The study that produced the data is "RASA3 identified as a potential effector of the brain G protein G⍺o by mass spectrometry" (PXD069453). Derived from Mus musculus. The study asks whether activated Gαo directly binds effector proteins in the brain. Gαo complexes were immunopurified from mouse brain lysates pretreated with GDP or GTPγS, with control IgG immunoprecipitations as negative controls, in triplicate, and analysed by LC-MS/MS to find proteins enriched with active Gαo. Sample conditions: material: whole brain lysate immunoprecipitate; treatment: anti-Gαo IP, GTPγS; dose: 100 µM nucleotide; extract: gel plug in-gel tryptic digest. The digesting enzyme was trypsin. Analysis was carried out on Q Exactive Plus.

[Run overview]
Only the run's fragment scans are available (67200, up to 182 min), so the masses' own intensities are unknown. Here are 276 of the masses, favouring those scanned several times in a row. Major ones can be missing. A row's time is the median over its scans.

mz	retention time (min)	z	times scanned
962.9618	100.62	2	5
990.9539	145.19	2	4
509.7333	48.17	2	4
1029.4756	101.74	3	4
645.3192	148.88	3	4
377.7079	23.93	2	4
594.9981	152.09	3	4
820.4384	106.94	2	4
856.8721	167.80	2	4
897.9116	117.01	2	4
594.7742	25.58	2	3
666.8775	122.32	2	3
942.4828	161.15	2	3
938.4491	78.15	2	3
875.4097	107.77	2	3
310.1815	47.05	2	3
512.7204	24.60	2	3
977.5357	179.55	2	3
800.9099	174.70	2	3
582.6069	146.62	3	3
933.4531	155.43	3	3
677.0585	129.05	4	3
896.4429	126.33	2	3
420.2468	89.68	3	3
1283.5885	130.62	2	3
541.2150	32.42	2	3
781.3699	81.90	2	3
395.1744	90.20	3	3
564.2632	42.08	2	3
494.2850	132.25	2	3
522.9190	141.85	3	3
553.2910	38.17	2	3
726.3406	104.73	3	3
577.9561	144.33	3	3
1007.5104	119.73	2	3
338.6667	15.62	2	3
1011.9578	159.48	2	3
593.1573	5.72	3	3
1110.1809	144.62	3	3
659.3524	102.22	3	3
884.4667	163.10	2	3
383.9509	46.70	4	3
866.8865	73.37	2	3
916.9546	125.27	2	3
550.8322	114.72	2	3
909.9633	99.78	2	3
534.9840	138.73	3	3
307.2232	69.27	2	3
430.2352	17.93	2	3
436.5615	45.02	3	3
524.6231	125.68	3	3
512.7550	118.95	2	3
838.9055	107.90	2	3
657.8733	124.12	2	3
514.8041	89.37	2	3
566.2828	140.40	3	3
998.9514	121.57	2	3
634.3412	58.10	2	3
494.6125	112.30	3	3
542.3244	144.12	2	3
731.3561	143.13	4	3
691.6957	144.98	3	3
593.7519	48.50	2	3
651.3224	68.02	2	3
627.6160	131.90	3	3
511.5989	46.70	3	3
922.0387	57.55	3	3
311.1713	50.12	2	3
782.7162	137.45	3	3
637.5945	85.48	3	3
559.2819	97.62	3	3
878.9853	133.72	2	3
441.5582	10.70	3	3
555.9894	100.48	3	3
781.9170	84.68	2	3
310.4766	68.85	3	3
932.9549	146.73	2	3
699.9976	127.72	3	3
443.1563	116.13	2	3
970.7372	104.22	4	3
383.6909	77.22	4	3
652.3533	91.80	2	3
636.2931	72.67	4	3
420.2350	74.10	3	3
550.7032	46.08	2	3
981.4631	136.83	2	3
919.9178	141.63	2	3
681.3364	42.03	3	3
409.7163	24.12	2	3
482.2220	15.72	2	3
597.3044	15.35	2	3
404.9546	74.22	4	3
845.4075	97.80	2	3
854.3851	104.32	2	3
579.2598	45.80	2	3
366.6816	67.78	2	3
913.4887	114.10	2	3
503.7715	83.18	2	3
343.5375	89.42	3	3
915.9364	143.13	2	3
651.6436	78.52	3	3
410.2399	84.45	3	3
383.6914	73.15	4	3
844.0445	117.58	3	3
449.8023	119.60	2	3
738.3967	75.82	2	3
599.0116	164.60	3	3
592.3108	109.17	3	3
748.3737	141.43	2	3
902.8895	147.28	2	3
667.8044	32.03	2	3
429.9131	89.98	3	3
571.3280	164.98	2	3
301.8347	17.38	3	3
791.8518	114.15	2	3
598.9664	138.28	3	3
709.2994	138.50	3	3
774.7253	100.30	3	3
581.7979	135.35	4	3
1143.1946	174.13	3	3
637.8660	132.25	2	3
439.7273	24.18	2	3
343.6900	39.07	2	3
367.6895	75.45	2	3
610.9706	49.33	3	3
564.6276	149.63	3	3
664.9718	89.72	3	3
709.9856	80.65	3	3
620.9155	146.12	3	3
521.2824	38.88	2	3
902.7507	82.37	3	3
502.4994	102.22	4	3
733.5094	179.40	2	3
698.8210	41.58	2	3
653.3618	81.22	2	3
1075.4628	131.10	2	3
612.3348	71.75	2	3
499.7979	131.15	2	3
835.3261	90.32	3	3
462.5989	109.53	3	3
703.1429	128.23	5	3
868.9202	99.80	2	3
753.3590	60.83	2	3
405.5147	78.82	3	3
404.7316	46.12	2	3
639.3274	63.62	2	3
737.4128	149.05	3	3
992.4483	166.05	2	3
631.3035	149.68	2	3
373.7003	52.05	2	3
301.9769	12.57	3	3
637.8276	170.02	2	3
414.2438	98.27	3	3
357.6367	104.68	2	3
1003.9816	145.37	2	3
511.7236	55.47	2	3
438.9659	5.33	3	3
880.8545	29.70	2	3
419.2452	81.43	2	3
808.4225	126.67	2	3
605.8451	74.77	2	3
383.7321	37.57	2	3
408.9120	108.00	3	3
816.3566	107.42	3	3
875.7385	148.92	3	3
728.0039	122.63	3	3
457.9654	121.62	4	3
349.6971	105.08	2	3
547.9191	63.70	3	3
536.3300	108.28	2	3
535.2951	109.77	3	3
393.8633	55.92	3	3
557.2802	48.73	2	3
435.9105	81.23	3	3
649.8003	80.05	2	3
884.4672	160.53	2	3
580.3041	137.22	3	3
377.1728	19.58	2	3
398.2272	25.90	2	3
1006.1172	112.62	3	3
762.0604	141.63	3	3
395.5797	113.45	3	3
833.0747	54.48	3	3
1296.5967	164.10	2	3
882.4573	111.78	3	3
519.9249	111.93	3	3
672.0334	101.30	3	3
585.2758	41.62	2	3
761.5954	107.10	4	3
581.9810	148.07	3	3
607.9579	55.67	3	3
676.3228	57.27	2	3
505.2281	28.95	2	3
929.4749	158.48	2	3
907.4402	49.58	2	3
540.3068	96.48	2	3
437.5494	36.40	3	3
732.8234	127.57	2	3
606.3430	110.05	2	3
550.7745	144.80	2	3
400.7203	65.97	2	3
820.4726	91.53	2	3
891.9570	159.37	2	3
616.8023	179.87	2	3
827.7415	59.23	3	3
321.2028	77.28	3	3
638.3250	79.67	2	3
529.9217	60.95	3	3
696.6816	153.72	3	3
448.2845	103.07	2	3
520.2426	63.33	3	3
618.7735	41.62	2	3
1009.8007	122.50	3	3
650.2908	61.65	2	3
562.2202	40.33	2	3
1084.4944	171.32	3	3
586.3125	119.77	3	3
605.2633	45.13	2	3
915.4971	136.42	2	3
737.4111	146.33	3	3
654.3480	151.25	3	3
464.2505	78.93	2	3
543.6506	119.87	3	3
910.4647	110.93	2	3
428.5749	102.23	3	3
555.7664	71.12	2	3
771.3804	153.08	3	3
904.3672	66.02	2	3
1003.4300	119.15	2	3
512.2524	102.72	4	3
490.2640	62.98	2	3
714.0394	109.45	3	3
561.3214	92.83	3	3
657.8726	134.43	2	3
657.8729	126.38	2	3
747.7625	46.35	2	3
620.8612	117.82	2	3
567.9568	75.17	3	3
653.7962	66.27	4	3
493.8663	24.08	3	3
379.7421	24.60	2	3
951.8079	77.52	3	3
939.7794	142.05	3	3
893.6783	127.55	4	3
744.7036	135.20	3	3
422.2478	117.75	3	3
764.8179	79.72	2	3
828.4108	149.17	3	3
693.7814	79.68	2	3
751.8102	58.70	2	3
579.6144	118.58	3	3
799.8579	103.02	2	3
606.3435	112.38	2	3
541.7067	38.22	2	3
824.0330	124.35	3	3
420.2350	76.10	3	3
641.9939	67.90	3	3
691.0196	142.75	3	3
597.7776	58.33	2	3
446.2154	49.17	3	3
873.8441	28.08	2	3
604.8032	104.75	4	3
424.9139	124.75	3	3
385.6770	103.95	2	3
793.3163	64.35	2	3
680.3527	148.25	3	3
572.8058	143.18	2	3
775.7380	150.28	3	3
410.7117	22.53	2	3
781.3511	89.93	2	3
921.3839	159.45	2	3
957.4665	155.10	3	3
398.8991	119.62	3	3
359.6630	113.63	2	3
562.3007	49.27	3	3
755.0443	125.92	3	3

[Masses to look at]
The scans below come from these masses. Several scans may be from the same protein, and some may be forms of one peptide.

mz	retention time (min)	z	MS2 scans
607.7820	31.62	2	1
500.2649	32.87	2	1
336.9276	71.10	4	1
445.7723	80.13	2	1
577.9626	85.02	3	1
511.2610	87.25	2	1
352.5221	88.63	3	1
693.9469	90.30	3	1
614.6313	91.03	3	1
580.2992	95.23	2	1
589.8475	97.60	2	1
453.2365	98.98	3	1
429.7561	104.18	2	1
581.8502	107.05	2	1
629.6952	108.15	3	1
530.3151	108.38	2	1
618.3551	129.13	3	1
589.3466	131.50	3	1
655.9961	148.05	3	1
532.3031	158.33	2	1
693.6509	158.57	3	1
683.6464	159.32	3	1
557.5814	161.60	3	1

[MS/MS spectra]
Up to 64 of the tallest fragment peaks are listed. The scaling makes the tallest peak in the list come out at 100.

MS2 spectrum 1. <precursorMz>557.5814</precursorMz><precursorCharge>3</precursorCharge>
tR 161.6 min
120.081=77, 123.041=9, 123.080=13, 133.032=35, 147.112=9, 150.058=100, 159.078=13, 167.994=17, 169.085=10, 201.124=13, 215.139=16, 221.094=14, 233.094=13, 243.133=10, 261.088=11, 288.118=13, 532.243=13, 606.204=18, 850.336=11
Likeliest peptide: not identified

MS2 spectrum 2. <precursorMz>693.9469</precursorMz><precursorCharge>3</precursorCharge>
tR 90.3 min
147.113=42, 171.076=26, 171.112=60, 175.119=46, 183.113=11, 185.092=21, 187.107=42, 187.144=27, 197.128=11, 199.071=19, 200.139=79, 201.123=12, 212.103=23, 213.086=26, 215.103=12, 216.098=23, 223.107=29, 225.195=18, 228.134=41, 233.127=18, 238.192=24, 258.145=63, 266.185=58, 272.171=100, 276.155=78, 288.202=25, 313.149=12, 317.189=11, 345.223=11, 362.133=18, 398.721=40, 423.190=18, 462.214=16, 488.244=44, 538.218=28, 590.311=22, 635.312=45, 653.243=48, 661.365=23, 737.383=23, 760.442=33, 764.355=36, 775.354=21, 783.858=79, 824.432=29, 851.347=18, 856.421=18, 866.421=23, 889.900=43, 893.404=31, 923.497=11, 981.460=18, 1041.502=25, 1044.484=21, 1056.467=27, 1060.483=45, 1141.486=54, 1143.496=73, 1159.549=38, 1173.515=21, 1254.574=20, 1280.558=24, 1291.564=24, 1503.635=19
Likeliest peptide: ESYSDSMHSYEEFSEPR (confidence 99%)
From: Protein unc-13 homolog A (Unc13a, Q4KUS2)
Matched peaks:
175.119 → y1
199.071 → b2-H2O
272.171 → y2
362.133 → b3-H2O
488.244 → y4
635.312 → y5
764.355 → y6
893.404 → y7
1056.467 → y8
1143.496 → y9
1280.558 → y10

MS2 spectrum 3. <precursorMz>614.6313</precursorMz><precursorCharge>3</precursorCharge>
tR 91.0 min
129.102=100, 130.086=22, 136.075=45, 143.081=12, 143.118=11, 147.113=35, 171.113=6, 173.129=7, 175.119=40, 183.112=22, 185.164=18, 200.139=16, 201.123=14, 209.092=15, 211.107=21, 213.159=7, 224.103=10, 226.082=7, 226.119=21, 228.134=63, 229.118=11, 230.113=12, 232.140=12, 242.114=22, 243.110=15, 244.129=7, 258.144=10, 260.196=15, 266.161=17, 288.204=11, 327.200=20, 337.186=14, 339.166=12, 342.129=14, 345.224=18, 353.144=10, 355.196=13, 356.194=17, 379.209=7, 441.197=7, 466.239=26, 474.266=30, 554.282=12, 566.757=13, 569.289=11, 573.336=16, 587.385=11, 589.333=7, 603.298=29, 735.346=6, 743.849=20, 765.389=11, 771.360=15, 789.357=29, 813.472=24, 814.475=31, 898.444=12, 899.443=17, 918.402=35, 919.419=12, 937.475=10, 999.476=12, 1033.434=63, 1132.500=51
Likeliest peptide: LNQPGSIVDEGEHSFGR (confidence 99%)
From: Rab11 family-interacting protein 2 (Rab11fip2, G3XA57)
Matched peaks:
175.119 → y1
200.139 → a2
211.107 → b2-NH3
224.103 → internal PGS-H2O
228.134 → b2
232.140 → y2
242.114 → internal PGS
258.144 → internal GSI
339.166 → b3-NH3
355.196 → internal PGSI
356.194 → b3
379.209 → y3
466.239 → y4
566.757 → y10²⁺
569.289 → internal PGSIVD
603.298 → y5
743.849 → y14²⁺
771.360 → y7-H2O
789.357 → y7
918.402 → y8
1033.434 → y9
1132.500 → y10

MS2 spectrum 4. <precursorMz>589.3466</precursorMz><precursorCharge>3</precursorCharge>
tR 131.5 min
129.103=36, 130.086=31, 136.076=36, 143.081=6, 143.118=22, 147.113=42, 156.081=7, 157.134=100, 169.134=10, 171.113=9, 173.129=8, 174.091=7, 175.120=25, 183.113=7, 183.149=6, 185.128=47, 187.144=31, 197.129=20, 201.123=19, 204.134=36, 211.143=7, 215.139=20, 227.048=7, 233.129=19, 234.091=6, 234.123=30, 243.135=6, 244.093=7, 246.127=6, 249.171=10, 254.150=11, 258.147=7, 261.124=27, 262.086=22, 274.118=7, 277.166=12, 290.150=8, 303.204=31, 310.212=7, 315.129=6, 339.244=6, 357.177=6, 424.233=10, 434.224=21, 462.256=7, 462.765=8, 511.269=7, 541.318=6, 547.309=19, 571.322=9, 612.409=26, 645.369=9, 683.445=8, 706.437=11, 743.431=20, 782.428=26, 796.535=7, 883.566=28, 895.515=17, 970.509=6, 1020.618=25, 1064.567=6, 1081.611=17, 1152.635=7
Likeliest peptide: ALSTPYIHSLAPLVVGK (confidence 99%)
From: HEAT repeat-containing protein 5B (Heatr5b, Q8C547)
Matched peaks:
129.103 → y1-H2O
130.086 → y1-NH3
136.076 → Y immonium
147.113 → y1
157.134 → a2
173.129 → internal LS-CO
183.113 → internal LS-H2O
183.149 → internal PL-CO
185.128 → b2
201.123 → internal LS
204.134 → y2
211.143 → internal PL
233.129 → internal PY-CO
254.150 → b3-H2O
261.124 → internal PY
303.204 → y3
310.212 → internal PLV
511.269 → internal PYIH
612.409 → y6
683.445 → y7
796.535 → y8
883.566 → y9
970.509 → b9
1020.618 → y10

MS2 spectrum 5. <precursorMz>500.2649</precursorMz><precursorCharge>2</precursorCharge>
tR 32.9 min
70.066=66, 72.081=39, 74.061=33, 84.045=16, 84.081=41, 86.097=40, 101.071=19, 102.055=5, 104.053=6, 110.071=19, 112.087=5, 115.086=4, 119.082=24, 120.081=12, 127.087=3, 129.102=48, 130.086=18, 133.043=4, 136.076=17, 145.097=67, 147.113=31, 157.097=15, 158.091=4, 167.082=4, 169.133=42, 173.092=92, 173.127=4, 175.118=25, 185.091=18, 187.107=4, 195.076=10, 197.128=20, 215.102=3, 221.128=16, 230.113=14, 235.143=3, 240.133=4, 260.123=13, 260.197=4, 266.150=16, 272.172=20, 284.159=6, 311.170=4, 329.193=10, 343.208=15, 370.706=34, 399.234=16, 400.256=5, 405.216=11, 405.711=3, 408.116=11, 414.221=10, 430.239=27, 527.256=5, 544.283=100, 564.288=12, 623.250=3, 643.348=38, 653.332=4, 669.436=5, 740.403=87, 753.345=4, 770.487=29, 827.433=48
Likeliest peptide: TASPVNSPAR (confidence 99%)
From: Fibronectin type III and SPRY domain-containing protein 1 (Fsd1, Q7TPM6)
Matched peaks:
70.066 → P immonium
72.081 → V immonium
74.061 → a1
112.087 → R-NH3 immonium
145.097 → a2
157.097 → internal SP-CO
158.091 → y1-NH3
167.082 → internal SP-H2O
169.133 → internal PV-CO
173.092 → b2
175.118 → y1
185.091 → internal SP
197.128 → internal PV
260.123 → b3
266.150 → internal SPV-H2O
284.159 → internal SPV
311.170 → internal PVN
343.208 → y3
370.706 → y7²⁺
405.216 → y8-H2O²⁺
405.711 → y8-NH3²⁺
414.221 → y8²⁺
430.239 → y4
527.256 → y5-NH3
544.283 → y5
643.348 → y6
740.403 → y7
827.433 → y8

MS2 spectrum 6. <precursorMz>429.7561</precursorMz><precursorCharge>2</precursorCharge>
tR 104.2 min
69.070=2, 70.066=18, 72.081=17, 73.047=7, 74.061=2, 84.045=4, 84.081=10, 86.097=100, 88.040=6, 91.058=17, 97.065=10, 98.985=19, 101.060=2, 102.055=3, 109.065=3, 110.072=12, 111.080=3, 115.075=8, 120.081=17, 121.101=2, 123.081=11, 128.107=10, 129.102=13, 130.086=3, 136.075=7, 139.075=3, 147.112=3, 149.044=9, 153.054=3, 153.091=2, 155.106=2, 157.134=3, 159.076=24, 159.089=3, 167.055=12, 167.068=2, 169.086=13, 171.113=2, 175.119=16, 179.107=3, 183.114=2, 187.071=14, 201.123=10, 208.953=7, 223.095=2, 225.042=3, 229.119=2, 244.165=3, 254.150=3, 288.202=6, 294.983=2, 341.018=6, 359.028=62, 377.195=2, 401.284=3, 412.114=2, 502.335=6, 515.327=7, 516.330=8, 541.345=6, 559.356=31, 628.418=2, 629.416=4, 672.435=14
Likeliest peptide: DALGTLLR (confidence 99%)
From: Vacuolar fusion protein MON1 homolog B (Mon1b, Q8BMQ8)
Matched peaks:
74.061 → T immonium
86.097 → L/I immonium
88.040 → a1
159.076 → a2
175.119 → y1
187.071 → b2
288.202 → y2
401.284 → y3
502.335 → y4
541.345 → y5-H2O
559.356 → y5
672.435 → y6

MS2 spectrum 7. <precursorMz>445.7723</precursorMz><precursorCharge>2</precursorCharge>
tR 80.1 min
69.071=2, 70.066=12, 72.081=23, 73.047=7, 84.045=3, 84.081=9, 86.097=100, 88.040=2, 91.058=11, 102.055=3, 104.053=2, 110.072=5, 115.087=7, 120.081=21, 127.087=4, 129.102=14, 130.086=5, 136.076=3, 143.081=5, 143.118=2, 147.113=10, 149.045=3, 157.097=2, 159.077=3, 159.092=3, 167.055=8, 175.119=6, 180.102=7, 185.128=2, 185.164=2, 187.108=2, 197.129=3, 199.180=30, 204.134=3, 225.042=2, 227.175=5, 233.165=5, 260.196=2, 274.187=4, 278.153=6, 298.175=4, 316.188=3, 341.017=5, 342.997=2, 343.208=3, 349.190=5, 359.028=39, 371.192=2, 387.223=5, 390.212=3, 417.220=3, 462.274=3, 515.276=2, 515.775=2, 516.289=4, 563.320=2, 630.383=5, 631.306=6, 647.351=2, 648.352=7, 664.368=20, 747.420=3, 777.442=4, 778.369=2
Likeliest peptide: IITTLAMK (confidence 99%)
From: Fibronectin type III and SPRY domain-containing protein 1 (Fsd1, Q7TPM6)
Matched peaks:
84.081 → K-NH3 immonium
86.097 → L/I immonium
104.053 → M immonium
129.102 → y1-H2O
130.086 → y1-NH3
147.113 → y1
185.128 → internal LA
199.180 → a2
227.175 → b2
278.153 → y2
298.175 → internal ITT-H2O
316.188 → internal ITT
349.190 → y3
387.223 → internal TTLA
462.274 → y4
563.320 → y5
664.368 → y6

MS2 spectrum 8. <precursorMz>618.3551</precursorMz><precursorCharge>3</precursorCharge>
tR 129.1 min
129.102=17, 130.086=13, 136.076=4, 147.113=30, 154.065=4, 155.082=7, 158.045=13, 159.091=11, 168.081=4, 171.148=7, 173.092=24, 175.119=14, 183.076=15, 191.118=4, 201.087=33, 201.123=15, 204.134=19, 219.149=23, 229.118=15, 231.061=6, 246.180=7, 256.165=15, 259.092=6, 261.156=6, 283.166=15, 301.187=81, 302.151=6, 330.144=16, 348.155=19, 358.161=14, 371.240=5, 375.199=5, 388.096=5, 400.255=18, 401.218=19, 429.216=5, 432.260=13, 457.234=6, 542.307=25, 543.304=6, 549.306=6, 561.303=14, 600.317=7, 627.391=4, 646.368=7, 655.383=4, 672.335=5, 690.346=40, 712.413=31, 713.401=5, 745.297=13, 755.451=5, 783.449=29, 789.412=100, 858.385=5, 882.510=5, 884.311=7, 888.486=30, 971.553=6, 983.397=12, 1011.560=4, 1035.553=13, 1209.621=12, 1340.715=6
Likeliest peptide: RGSALGIGAVEESLIVPGK (confidence 99%)
From: Rap1 GTPase-activating protein (Rap1gap, A2ALS7)
Matched peaks:
129.102 → y1-H2O
130.086 → y1-NH3
147.113 → y1
204.134 → y2
301.187 → y3
358.161 → internal VEE
400.255 → y4
542.307 → b6
627.391 → a7
655.383 → b7
712.413 → b8
755.451 → a9
783.449 → b9
882.510 → b10
971.553 → y9
1011.560 → b11
1209.621 → b13-H2O
1340.715 → b14

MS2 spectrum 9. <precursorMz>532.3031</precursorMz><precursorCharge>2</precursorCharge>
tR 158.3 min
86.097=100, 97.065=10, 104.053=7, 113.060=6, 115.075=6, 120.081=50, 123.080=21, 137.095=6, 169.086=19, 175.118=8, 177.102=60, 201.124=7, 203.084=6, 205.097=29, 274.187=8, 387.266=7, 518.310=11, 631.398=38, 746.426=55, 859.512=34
Likeliest peptide: GFLDLMLVR (confidence 99%)
From: Serine/threonine-protein kinase PAK 5 (Pak5, Q8C015)
Matched peaks:
86.097 → L/I immonium
104.053 → M immonium
120.081 → F immonium
175.118 → y1
177.102 → a2
205.097 → b2
274.187 → y2
387.266 → y3
518.310 → y4
631.398 → y5
746.426 → y6
859.512 → y7

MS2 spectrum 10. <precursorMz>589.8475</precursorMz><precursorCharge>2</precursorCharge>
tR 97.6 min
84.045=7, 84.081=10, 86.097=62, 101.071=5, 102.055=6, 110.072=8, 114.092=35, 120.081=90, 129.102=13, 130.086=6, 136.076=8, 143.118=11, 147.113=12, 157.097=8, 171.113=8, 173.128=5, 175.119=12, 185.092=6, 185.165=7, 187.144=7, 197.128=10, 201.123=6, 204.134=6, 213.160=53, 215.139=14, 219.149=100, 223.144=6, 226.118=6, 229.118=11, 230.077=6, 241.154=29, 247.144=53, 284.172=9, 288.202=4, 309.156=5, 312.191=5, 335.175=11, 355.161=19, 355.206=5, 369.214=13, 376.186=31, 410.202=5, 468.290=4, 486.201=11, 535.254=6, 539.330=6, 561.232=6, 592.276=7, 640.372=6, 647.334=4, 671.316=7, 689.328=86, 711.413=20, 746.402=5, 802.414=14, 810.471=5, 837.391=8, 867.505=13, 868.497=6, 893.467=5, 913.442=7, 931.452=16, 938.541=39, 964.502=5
Likeliest peptide: [Acetyl]-VVAGVATALAHK (confidence 75%); alternatively other (confidence 25%)
From: Hemoglobin subunit beta-2 (Hbb-b2, P02089) (or a close relative), if the peptide is right
Matched peaks:
84.081 → K-NH3 immonium
86.097 → L/I immonium
110.072 → H immonium
114.092 → a1
129.102 → y1-H2O
130.086 → y1-NH3
147.113 → y1
213.160 → a2
223.144 → b2-H2O
241.154 → b2
284.172 → y2
312.191 → b3
355.206 → y3
369.214 → b4
539.330 → y5
640.372 → b7
711.413 → b8
867.505 → y9
938.541 → y10

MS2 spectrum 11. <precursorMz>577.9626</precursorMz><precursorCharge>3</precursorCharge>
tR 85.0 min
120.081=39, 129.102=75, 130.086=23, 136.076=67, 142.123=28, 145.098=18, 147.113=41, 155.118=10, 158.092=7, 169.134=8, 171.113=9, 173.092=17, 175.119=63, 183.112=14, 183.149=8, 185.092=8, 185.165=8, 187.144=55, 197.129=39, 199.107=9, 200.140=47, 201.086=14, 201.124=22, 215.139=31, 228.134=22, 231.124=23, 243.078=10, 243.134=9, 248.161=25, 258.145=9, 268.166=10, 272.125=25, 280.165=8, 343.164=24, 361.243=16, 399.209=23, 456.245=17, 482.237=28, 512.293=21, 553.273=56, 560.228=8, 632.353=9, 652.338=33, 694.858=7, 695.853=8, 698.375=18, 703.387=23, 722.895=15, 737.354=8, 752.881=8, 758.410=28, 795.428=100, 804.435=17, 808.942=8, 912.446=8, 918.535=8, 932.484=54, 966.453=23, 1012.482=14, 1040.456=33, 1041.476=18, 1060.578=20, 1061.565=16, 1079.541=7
Likeliest peptide: unidentified

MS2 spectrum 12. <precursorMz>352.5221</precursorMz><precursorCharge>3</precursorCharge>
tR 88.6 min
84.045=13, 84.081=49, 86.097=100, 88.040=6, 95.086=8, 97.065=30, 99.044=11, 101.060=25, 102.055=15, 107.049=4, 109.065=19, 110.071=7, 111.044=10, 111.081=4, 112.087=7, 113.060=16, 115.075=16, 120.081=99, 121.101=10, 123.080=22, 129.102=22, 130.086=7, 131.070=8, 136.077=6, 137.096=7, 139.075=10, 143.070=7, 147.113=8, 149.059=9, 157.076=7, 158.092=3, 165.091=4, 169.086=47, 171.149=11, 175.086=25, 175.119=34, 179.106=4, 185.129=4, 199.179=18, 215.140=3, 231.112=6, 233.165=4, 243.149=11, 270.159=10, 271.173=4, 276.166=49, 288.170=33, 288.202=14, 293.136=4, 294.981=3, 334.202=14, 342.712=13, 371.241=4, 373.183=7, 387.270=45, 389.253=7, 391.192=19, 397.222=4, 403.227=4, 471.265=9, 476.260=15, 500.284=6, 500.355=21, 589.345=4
Likeliest peptide: KLFEFDTR (confidence 90%)
From: WD repeat domain phosphoinositide-interacting protein 4 (Wdr45, Q91VM3)
Matched peaks:
84.045 → E-H2O immonium
84.081 → K-NH3 immonium
86.097 → L/I immonium
88.040 → D immonium
102.055 → E immonium
112.087 → R-NH3 immonium
120.081 → F immonium
158.092 → y1-NH3
175.119 → y1
276.166 → y2
371.241 → b3-H2O
373.183 → y3-H2O
389.253 → b3
391.192 → y3
500.284 → b4-H2O

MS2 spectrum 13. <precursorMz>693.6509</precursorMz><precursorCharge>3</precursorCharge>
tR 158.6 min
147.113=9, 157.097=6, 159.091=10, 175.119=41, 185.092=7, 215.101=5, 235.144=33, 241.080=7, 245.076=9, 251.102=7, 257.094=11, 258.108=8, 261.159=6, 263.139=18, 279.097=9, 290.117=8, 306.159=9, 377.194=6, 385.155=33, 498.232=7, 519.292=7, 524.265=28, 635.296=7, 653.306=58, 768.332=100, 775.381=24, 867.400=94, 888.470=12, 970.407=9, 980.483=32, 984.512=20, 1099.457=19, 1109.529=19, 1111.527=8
Likeliest peptide: VYYDETAQEIVDEFAMR (confidence 99%)
From: Protein unc-13 homolog A (Unc13a, Q4KUS2)
Matched peaks:
175.119 → y1
215.101 → internal VD
235.144 → a2
245.076 → internal DE
251.102 → internal YD-CO
258.108 → internal QE
263.139 → b2
279.097 → internal YD
306.159 → y2
377.194 → y3
524.265 → y4
635.296 → y5-H2O
653.306 → y5
768.332 → y6
867.400 → y7
970.407 → b8
980.483 → y8
1099.457 → b9
1109.529 → y9

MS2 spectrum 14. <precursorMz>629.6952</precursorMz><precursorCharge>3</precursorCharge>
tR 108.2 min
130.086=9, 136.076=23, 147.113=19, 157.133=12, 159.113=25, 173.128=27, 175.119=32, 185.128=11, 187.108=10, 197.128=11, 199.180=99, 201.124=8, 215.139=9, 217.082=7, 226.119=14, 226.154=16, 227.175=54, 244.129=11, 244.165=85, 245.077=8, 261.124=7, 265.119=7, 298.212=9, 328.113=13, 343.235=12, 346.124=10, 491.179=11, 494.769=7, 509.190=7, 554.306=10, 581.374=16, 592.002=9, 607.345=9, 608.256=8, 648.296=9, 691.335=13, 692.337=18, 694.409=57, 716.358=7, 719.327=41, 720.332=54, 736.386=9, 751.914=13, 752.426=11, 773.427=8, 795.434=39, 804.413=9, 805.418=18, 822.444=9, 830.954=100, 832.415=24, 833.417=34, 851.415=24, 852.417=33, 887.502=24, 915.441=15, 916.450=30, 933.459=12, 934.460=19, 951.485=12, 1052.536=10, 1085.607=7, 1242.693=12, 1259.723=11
Likeliest peptide: ILASDKPYILAEELRR (confidence 99%)
From: Alpha-actinin-2 (Actn2, Q9JI91)
Matched peaks:
136.076 → Y immonium
175.119 → y1
199.180 → a2
227.175 → b2
298.212 → b3
554.306 → y14³⁺
592.002 → y15³⁺
694.409 → y11²⁺
751.914 → y12²⁺
773.427 → y6
795.434 → y13²⁺
822.444 → y14-NH3²⁺
830.954 → y14²⁺
887.502 → y15²⁺
1242.693 → y10-NH3
1259.723 → y10

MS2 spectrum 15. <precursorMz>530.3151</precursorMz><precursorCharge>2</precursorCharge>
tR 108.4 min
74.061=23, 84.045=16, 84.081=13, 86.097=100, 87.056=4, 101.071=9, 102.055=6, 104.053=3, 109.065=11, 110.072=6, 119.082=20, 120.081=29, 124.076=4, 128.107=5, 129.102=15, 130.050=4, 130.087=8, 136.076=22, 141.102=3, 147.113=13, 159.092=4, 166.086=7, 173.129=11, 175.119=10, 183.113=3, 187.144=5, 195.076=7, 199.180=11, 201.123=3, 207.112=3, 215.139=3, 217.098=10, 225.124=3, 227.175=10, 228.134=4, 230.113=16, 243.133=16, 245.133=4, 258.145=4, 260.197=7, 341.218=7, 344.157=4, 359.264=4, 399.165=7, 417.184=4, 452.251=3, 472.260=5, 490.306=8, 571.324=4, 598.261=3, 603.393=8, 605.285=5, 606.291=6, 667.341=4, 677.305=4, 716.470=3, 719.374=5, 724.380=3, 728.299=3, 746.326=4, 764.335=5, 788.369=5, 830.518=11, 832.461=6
Likeliest peptide: TQNIIMVLK (confidence 99%)
From: Protein unc-13 homolog A (Unc13a, Q4KUS2)
Matched peaks:
74.061 → a1
84.045 → Q-NH3 immonium
84.081 → K-NH3 immonium
86.097 → L/I immonium
87.056 → N immonium
101.071 → Q immonium
104.053 → M immonium
129.102 → y1-H2O
130.087 → y1-NH3
147.113 → y1
230.113 → b2
260.197 → y2
341.218 → internal NII
344.157 → b3
359.264 → y3
472.260 → internal NIIM
490.306 → y4
603.393 → y5
716.470 → y6
830.518 → y7

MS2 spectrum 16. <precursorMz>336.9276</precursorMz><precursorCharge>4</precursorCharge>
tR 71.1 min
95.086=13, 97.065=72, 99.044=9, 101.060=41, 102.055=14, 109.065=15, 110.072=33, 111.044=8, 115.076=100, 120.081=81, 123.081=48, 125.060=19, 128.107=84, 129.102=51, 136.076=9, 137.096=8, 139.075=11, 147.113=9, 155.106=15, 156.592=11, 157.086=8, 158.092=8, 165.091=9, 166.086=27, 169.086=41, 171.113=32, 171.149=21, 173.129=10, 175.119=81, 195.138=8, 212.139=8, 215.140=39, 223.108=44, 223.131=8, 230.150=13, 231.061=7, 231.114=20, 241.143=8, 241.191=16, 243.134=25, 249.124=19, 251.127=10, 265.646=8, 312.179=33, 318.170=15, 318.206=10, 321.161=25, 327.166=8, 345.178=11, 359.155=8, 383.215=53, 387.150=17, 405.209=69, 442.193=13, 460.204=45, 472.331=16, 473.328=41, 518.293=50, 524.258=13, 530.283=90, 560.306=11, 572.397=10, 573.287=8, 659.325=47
Likeliest peptide: TKDDIIEFAHR (confidence 99%)
From: Protein disulfide-isomerase TMX3 (Tmx3, Q8BXZ1)
Matched peaks:
102.055 → E immonium
110.072 → H immonium
120.081 → F immonium
156.592 → y2²⁺
158.092 → y1-NH3
175.119 → y1
212.139 → b2-H2O
230.150 → b2
265.646 → y4²⁺
312.179 → y2
321.161 → y5-H2O²⁺
327.166 → b3-H2O
345.178 → b3
359.155 → internal KDD
383.215 → y3
442.193 → b4-H2O
460.204 → b4
530.283 → y4
573.287 → b5
659.325 → y5

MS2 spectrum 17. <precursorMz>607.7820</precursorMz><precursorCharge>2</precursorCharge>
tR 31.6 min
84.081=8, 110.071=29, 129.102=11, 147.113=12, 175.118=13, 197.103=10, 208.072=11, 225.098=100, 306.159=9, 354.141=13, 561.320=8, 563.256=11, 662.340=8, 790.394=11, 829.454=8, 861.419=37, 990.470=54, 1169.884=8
Likeliest peptide: SHEAQVQEMR (confidence 99%)
From: Myosin-11 (Myh11, O08638)
Matched peaks:
110.071 → H immonium
175.118 → y1
197.103 → a2
225.098 → b2
306.159 → y2
354.141 → b3
563.256 → y4
662.340 → y5
790.394 → y6
861.419 → y7
990.470 → y8

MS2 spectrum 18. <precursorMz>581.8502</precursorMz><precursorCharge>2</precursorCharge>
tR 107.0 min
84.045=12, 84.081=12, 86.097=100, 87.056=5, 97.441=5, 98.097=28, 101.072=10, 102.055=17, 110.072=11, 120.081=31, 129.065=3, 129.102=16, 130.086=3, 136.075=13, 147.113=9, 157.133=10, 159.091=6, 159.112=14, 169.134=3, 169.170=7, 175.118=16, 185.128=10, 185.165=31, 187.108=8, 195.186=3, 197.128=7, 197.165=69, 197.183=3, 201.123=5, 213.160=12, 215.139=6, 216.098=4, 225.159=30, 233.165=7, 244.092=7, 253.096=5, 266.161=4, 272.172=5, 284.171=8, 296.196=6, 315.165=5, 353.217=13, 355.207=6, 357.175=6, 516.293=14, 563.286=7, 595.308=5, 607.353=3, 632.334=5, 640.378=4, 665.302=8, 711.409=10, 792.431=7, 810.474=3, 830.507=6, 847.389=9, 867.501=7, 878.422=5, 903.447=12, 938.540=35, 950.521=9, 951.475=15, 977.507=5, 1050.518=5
Likeliest peptide: [Delta:H(2)C(2)]-VVAGVATALAHK (confidence 85%); alternatively other (confidence 15%)
From: Hemoglobin subunit beta-2 (Hbb-b2, P02089) (or a close relative)
Matched peaks:
84.081 → K-NH3 immonium
86.097 → L/I immonium
98.097 → a1
101.072 → internal AG-CO
110.072 → H immonium
129.065 → internal AG
129.102 → y1-H2O
130.086 → y1-NH3
147.113 → y1
157.133 → internal AL-CO
185.128 → internal AL
197.165 → a2
225.159 → b2
266.161 → y2-H2O
284.171 → y2
296.196 → b3
353.217 → b4
355.207 → y3
640.378 → y6
711.409 → y7
810.474 → y8
867.501 → y9
938.540 → y10

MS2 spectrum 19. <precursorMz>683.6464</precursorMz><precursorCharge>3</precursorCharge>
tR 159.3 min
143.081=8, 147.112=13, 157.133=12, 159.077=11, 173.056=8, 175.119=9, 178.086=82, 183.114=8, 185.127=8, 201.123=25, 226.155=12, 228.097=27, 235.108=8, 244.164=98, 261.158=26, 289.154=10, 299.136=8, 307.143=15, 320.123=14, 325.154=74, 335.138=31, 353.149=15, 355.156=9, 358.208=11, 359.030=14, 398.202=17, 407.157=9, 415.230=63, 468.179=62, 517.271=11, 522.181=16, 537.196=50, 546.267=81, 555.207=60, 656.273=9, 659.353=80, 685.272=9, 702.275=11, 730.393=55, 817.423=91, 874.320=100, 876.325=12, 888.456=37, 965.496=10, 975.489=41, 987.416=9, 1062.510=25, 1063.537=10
Likeliest peptide: [Acetyl]-YFDSFGDLSSASAIMGNPK (confidence 90%)
From: Hemoglobin subunit beta-2 (Hbb-b2, P02089) (or a close relative)
Matched peaks:
147.112 → y1
157.133 → internal AI-CO
159.077 → internal SA
173.056 → internal GD
178.086 → a1
183.114 → internal LS-H2O
185.127 → internal AI
201.123 → internal LS
226.155 → y2-H2O
235.108 → internal SF
244.164 → y2
320.123 → internal FGD
325.154 → a2
335.138 → b2-H2O
353.149 → b2
358.208 → y3
398.202 → y4-NH3
407.157 → internal DSFG
415.230 → y4
468.179 → b3
537.196 → b4-H2O
546.267 → y5
555.207 → b4
659.353 → y6
702.275 → b5
730.393 → y7
817.423 → y8
874.320 → b7
888.456 → y9
975.489 → y10
987.416 → b8
1062.510 → y11

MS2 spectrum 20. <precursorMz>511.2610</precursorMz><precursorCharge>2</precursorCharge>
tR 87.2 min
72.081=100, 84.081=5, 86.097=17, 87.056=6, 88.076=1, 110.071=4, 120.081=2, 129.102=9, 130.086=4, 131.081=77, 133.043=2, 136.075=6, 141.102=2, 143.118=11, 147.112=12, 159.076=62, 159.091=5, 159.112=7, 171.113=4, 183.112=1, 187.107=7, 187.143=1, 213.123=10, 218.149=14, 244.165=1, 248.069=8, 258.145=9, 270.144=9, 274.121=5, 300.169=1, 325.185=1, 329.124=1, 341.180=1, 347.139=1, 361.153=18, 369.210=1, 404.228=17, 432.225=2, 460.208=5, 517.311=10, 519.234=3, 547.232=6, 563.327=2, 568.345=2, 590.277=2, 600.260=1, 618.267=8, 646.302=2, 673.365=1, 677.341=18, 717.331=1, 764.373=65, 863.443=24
Likeliest peptide: SAVSC[Carbamidomethyl]LWAK (confidence 99%)
From: Hemoglobin subunit beta-2 (Hbb-b2, P02089) (or a close relative)
Matched peaks:
72.081 → V immonium
84.081 → K-NH3 immonium
86.097 → L/I immonium
129.102 → y1-H2O
130.086 → y1-NH3
131.081 → a2
133.043 → C(cam) immonium
143.118 → internal AV-CO
147.112 → y1
159.076 → b2
159.091 → W immonium
159.112 → internal VS-CO
171.113 → internal AV
187.107 → internal VS
218.149 → y2
248.069 → internal SC[Carbamidomethyl]
258.145 → b3
274.121 → internal C[Carbamidomethyl]L
300.169 → internal LW
347.139 → internal VSC[Carbamidomethyl]
361.153 → internal SC[Carbamidomethyl]L
404.228 → y3
432.225 → y7²⁺
517.311 → y4
547.232 → internal SC[Carbamidomethyl]LW
677.341 → y5
764.373 → y6
863.443 → y7

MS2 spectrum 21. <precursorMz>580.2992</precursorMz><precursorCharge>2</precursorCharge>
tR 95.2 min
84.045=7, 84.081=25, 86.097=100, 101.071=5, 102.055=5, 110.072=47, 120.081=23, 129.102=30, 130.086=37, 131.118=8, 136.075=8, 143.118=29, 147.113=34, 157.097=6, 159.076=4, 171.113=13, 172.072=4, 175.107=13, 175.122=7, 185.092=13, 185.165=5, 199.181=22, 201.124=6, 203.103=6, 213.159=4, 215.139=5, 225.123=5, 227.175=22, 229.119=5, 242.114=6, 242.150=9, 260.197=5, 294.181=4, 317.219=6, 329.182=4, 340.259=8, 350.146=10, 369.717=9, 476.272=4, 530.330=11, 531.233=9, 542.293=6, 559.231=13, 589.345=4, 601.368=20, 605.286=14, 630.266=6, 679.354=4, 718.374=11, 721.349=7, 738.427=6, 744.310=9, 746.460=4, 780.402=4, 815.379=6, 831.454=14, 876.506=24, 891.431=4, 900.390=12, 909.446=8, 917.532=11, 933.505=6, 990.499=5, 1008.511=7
Likeliest peptide: [Gln->pyro-Glu]-QYFHAGGVGLK (confidence 99%)
From: Protein unc-13 homolog A (Unc13a, Q4KUS2)
Matched peaks:
84.045 → a1
84.081 → K-NH3 immonium
86.097 → L/I immonium
101.071 → Q immonium
110.072 → H immonium
120.081 → F immonium
129.102 → y1-H2O
130.086 → y1-NH3
136.075 → Y immonium
143.118 → internal GL-CO
147.113 → y1
157.097 → internal GV
171.113 → internal GL
260.197 → y2
317.219 → y3
369.717 → y8²⁺
530.330 → y6
531.233 → a4
559.231 → b4
601.368 → y7
630.266 → b5
738.427 → y8
744.310 → b7

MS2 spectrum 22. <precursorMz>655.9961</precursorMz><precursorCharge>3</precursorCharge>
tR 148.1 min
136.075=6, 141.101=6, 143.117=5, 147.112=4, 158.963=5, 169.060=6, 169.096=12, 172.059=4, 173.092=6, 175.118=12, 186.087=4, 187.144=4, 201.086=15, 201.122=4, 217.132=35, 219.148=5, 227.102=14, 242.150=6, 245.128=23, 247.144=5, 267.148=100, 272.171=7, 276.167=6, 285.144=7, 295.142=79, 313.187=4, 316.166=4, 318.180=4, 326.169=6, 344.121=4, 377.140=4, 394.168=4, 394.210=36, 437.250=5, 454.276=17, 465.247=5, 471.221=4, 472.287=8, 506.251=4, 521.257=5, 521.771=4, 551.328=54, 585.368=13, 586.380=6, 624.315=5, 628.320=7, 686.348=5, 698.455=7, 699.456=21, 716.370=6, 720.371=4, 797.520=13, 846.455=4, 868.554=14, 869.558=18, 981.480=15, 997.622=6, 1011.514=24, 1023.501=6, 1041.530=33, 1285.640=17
Likeliest peptide: no confident match

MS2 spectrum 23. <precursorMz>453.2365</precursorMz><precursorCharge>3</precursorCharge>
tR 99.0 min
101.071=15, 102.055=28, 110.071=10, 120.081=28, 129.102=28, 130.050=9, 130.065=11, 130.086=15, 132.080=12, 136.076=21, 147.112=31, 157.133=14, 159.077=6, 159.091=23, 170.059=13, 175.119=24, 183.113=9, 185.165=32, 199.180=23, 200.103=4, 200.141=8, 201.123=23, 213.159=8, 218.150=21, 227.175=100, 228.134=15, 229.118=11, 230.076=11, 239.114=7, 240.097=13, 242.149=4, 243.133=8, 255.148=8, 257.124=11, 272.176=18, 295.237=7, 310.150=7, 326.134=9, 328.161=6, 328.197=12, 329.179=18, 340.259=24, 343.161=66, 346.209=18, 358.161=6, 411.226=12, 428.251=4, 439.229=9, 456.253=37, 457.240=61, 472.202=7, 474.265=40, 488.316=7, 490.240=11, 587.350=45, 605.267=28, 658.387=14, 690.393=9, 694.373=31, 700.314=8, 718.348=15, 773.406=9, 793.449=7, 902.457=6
Likeliest peptide: LNDLEDALQQAK (confidence 99%)
From: Keratin, type II cytoskeletal 1 (KRT1, P04264, Homo sapiens) (or a close relative), a common contaminant
Matched peaks:
101.071 → Q immonium
102.055 → E immonium
129.102 → y1-H2O
130.086 → y1-NH3
147.112 → y1
200.141 → a2
201.123 → y2-NH3
218.150 → y2
228.134 → b2
326.134 → b3-NH3
328.161 → internal QQA
328.197 → y3-H2O
329.179 → y3-NH3
343.161 → b3
346.209 → y3
358.161 → internal DLE
456.253 → y4-H2O
457.240 → y4-NH3
472.202 → internal NDLE
474.265 → y4
587.350 → y5
658.387 → y6
700.314 → b6
902.457 → y8

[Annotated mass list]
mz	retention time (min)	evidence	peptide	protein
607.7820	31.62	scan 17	SHEAQVQEMR	Myh11
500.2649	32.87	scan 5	TASPVNSPAR	Fsd1
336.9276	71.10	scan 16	TKDDIIEFAHR	Tmx3
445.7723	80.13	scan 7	IITTLAMK	Fsd1
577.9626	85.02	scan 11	no label	-
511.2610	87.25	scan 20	SAVSC[Carbamidomethyl]LWAK	Hbb-b2 (or a close relative)
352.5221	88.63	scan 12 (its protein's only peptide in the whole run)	KLFEFDTR	Wdr45 (rests on one peptide)
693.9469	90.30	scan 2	ESYSDSMHSYEEFSEPR	Unc13a
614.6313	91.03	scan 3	LNQPGSIVDEGEHSFGR	Rab11fip2
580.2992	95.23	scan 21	[Gln->pyro-Glu]-QYFHAGGVGLK	Unc13a
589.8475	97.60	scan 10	[Acetyl]-VVAGVATALAHK (uncertain)	Hbb-b2 (or a close relative), if the peptide is right
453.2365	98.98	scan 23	LNDLEDALQQAK	KRT1 of Homo sapiens (or a close relative), a contaminant
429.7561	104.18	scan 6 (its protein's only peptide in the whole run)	DALGTLLR	Mon1b (rests on one peptide)
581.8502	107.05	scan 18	[Delta:H(2)C(2)]-VVAGVATALAHK	Hbb-b2 (or a close relative)
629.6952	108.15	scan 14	ILASDKPYILAEELRR	Actn2
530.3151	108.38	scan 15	TQNIIMVLK	Unc13a
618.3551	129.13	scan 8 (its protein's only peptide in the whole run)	RGSALGIGAVEESLIVPGK	Rap1gap (rests on one peptide)
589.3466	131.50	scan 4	ALSTPYIHSLAPLVVGK	Heatr5b
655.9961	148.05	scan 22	no label	-
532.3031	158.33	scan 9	GFLDLMLVR	Pak5
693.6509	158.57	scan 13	VYYDETAQEIVDEFAMR	Unc13a
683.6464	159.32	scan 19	[Acetyl]-YFDSFGDLSSASAIMGNPK	Hbb-b2 (or a close relative)
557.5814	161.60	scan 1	no label	-

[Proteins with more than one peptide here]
- Scans 2, 13, 15 and 21: 4 peptides of Protein unc-13 homolog A (Unc13a, Q4KUS2). These scans cover residues 236-252, 629-637, 861-877 and 1480-1490 of its 1712 residues.
- Scans 5 and 7: 2 peptides of Fibronectin type III and SPRY domain-containing protein 1 (Fsd1, Q7TPM6). These scans cover residues 11-18 and 311-320 of its 496 residues.
- Scans 18, 19 and 20: 3 peptides of Hemoglobin subunit beta-2 (Hbb-b2, P02089). These scans cover residues 10-18, 42-60 and 134-145 of its 147 residues. 1 of the peptides could also come from a close relative. Scan 10 may belong here too.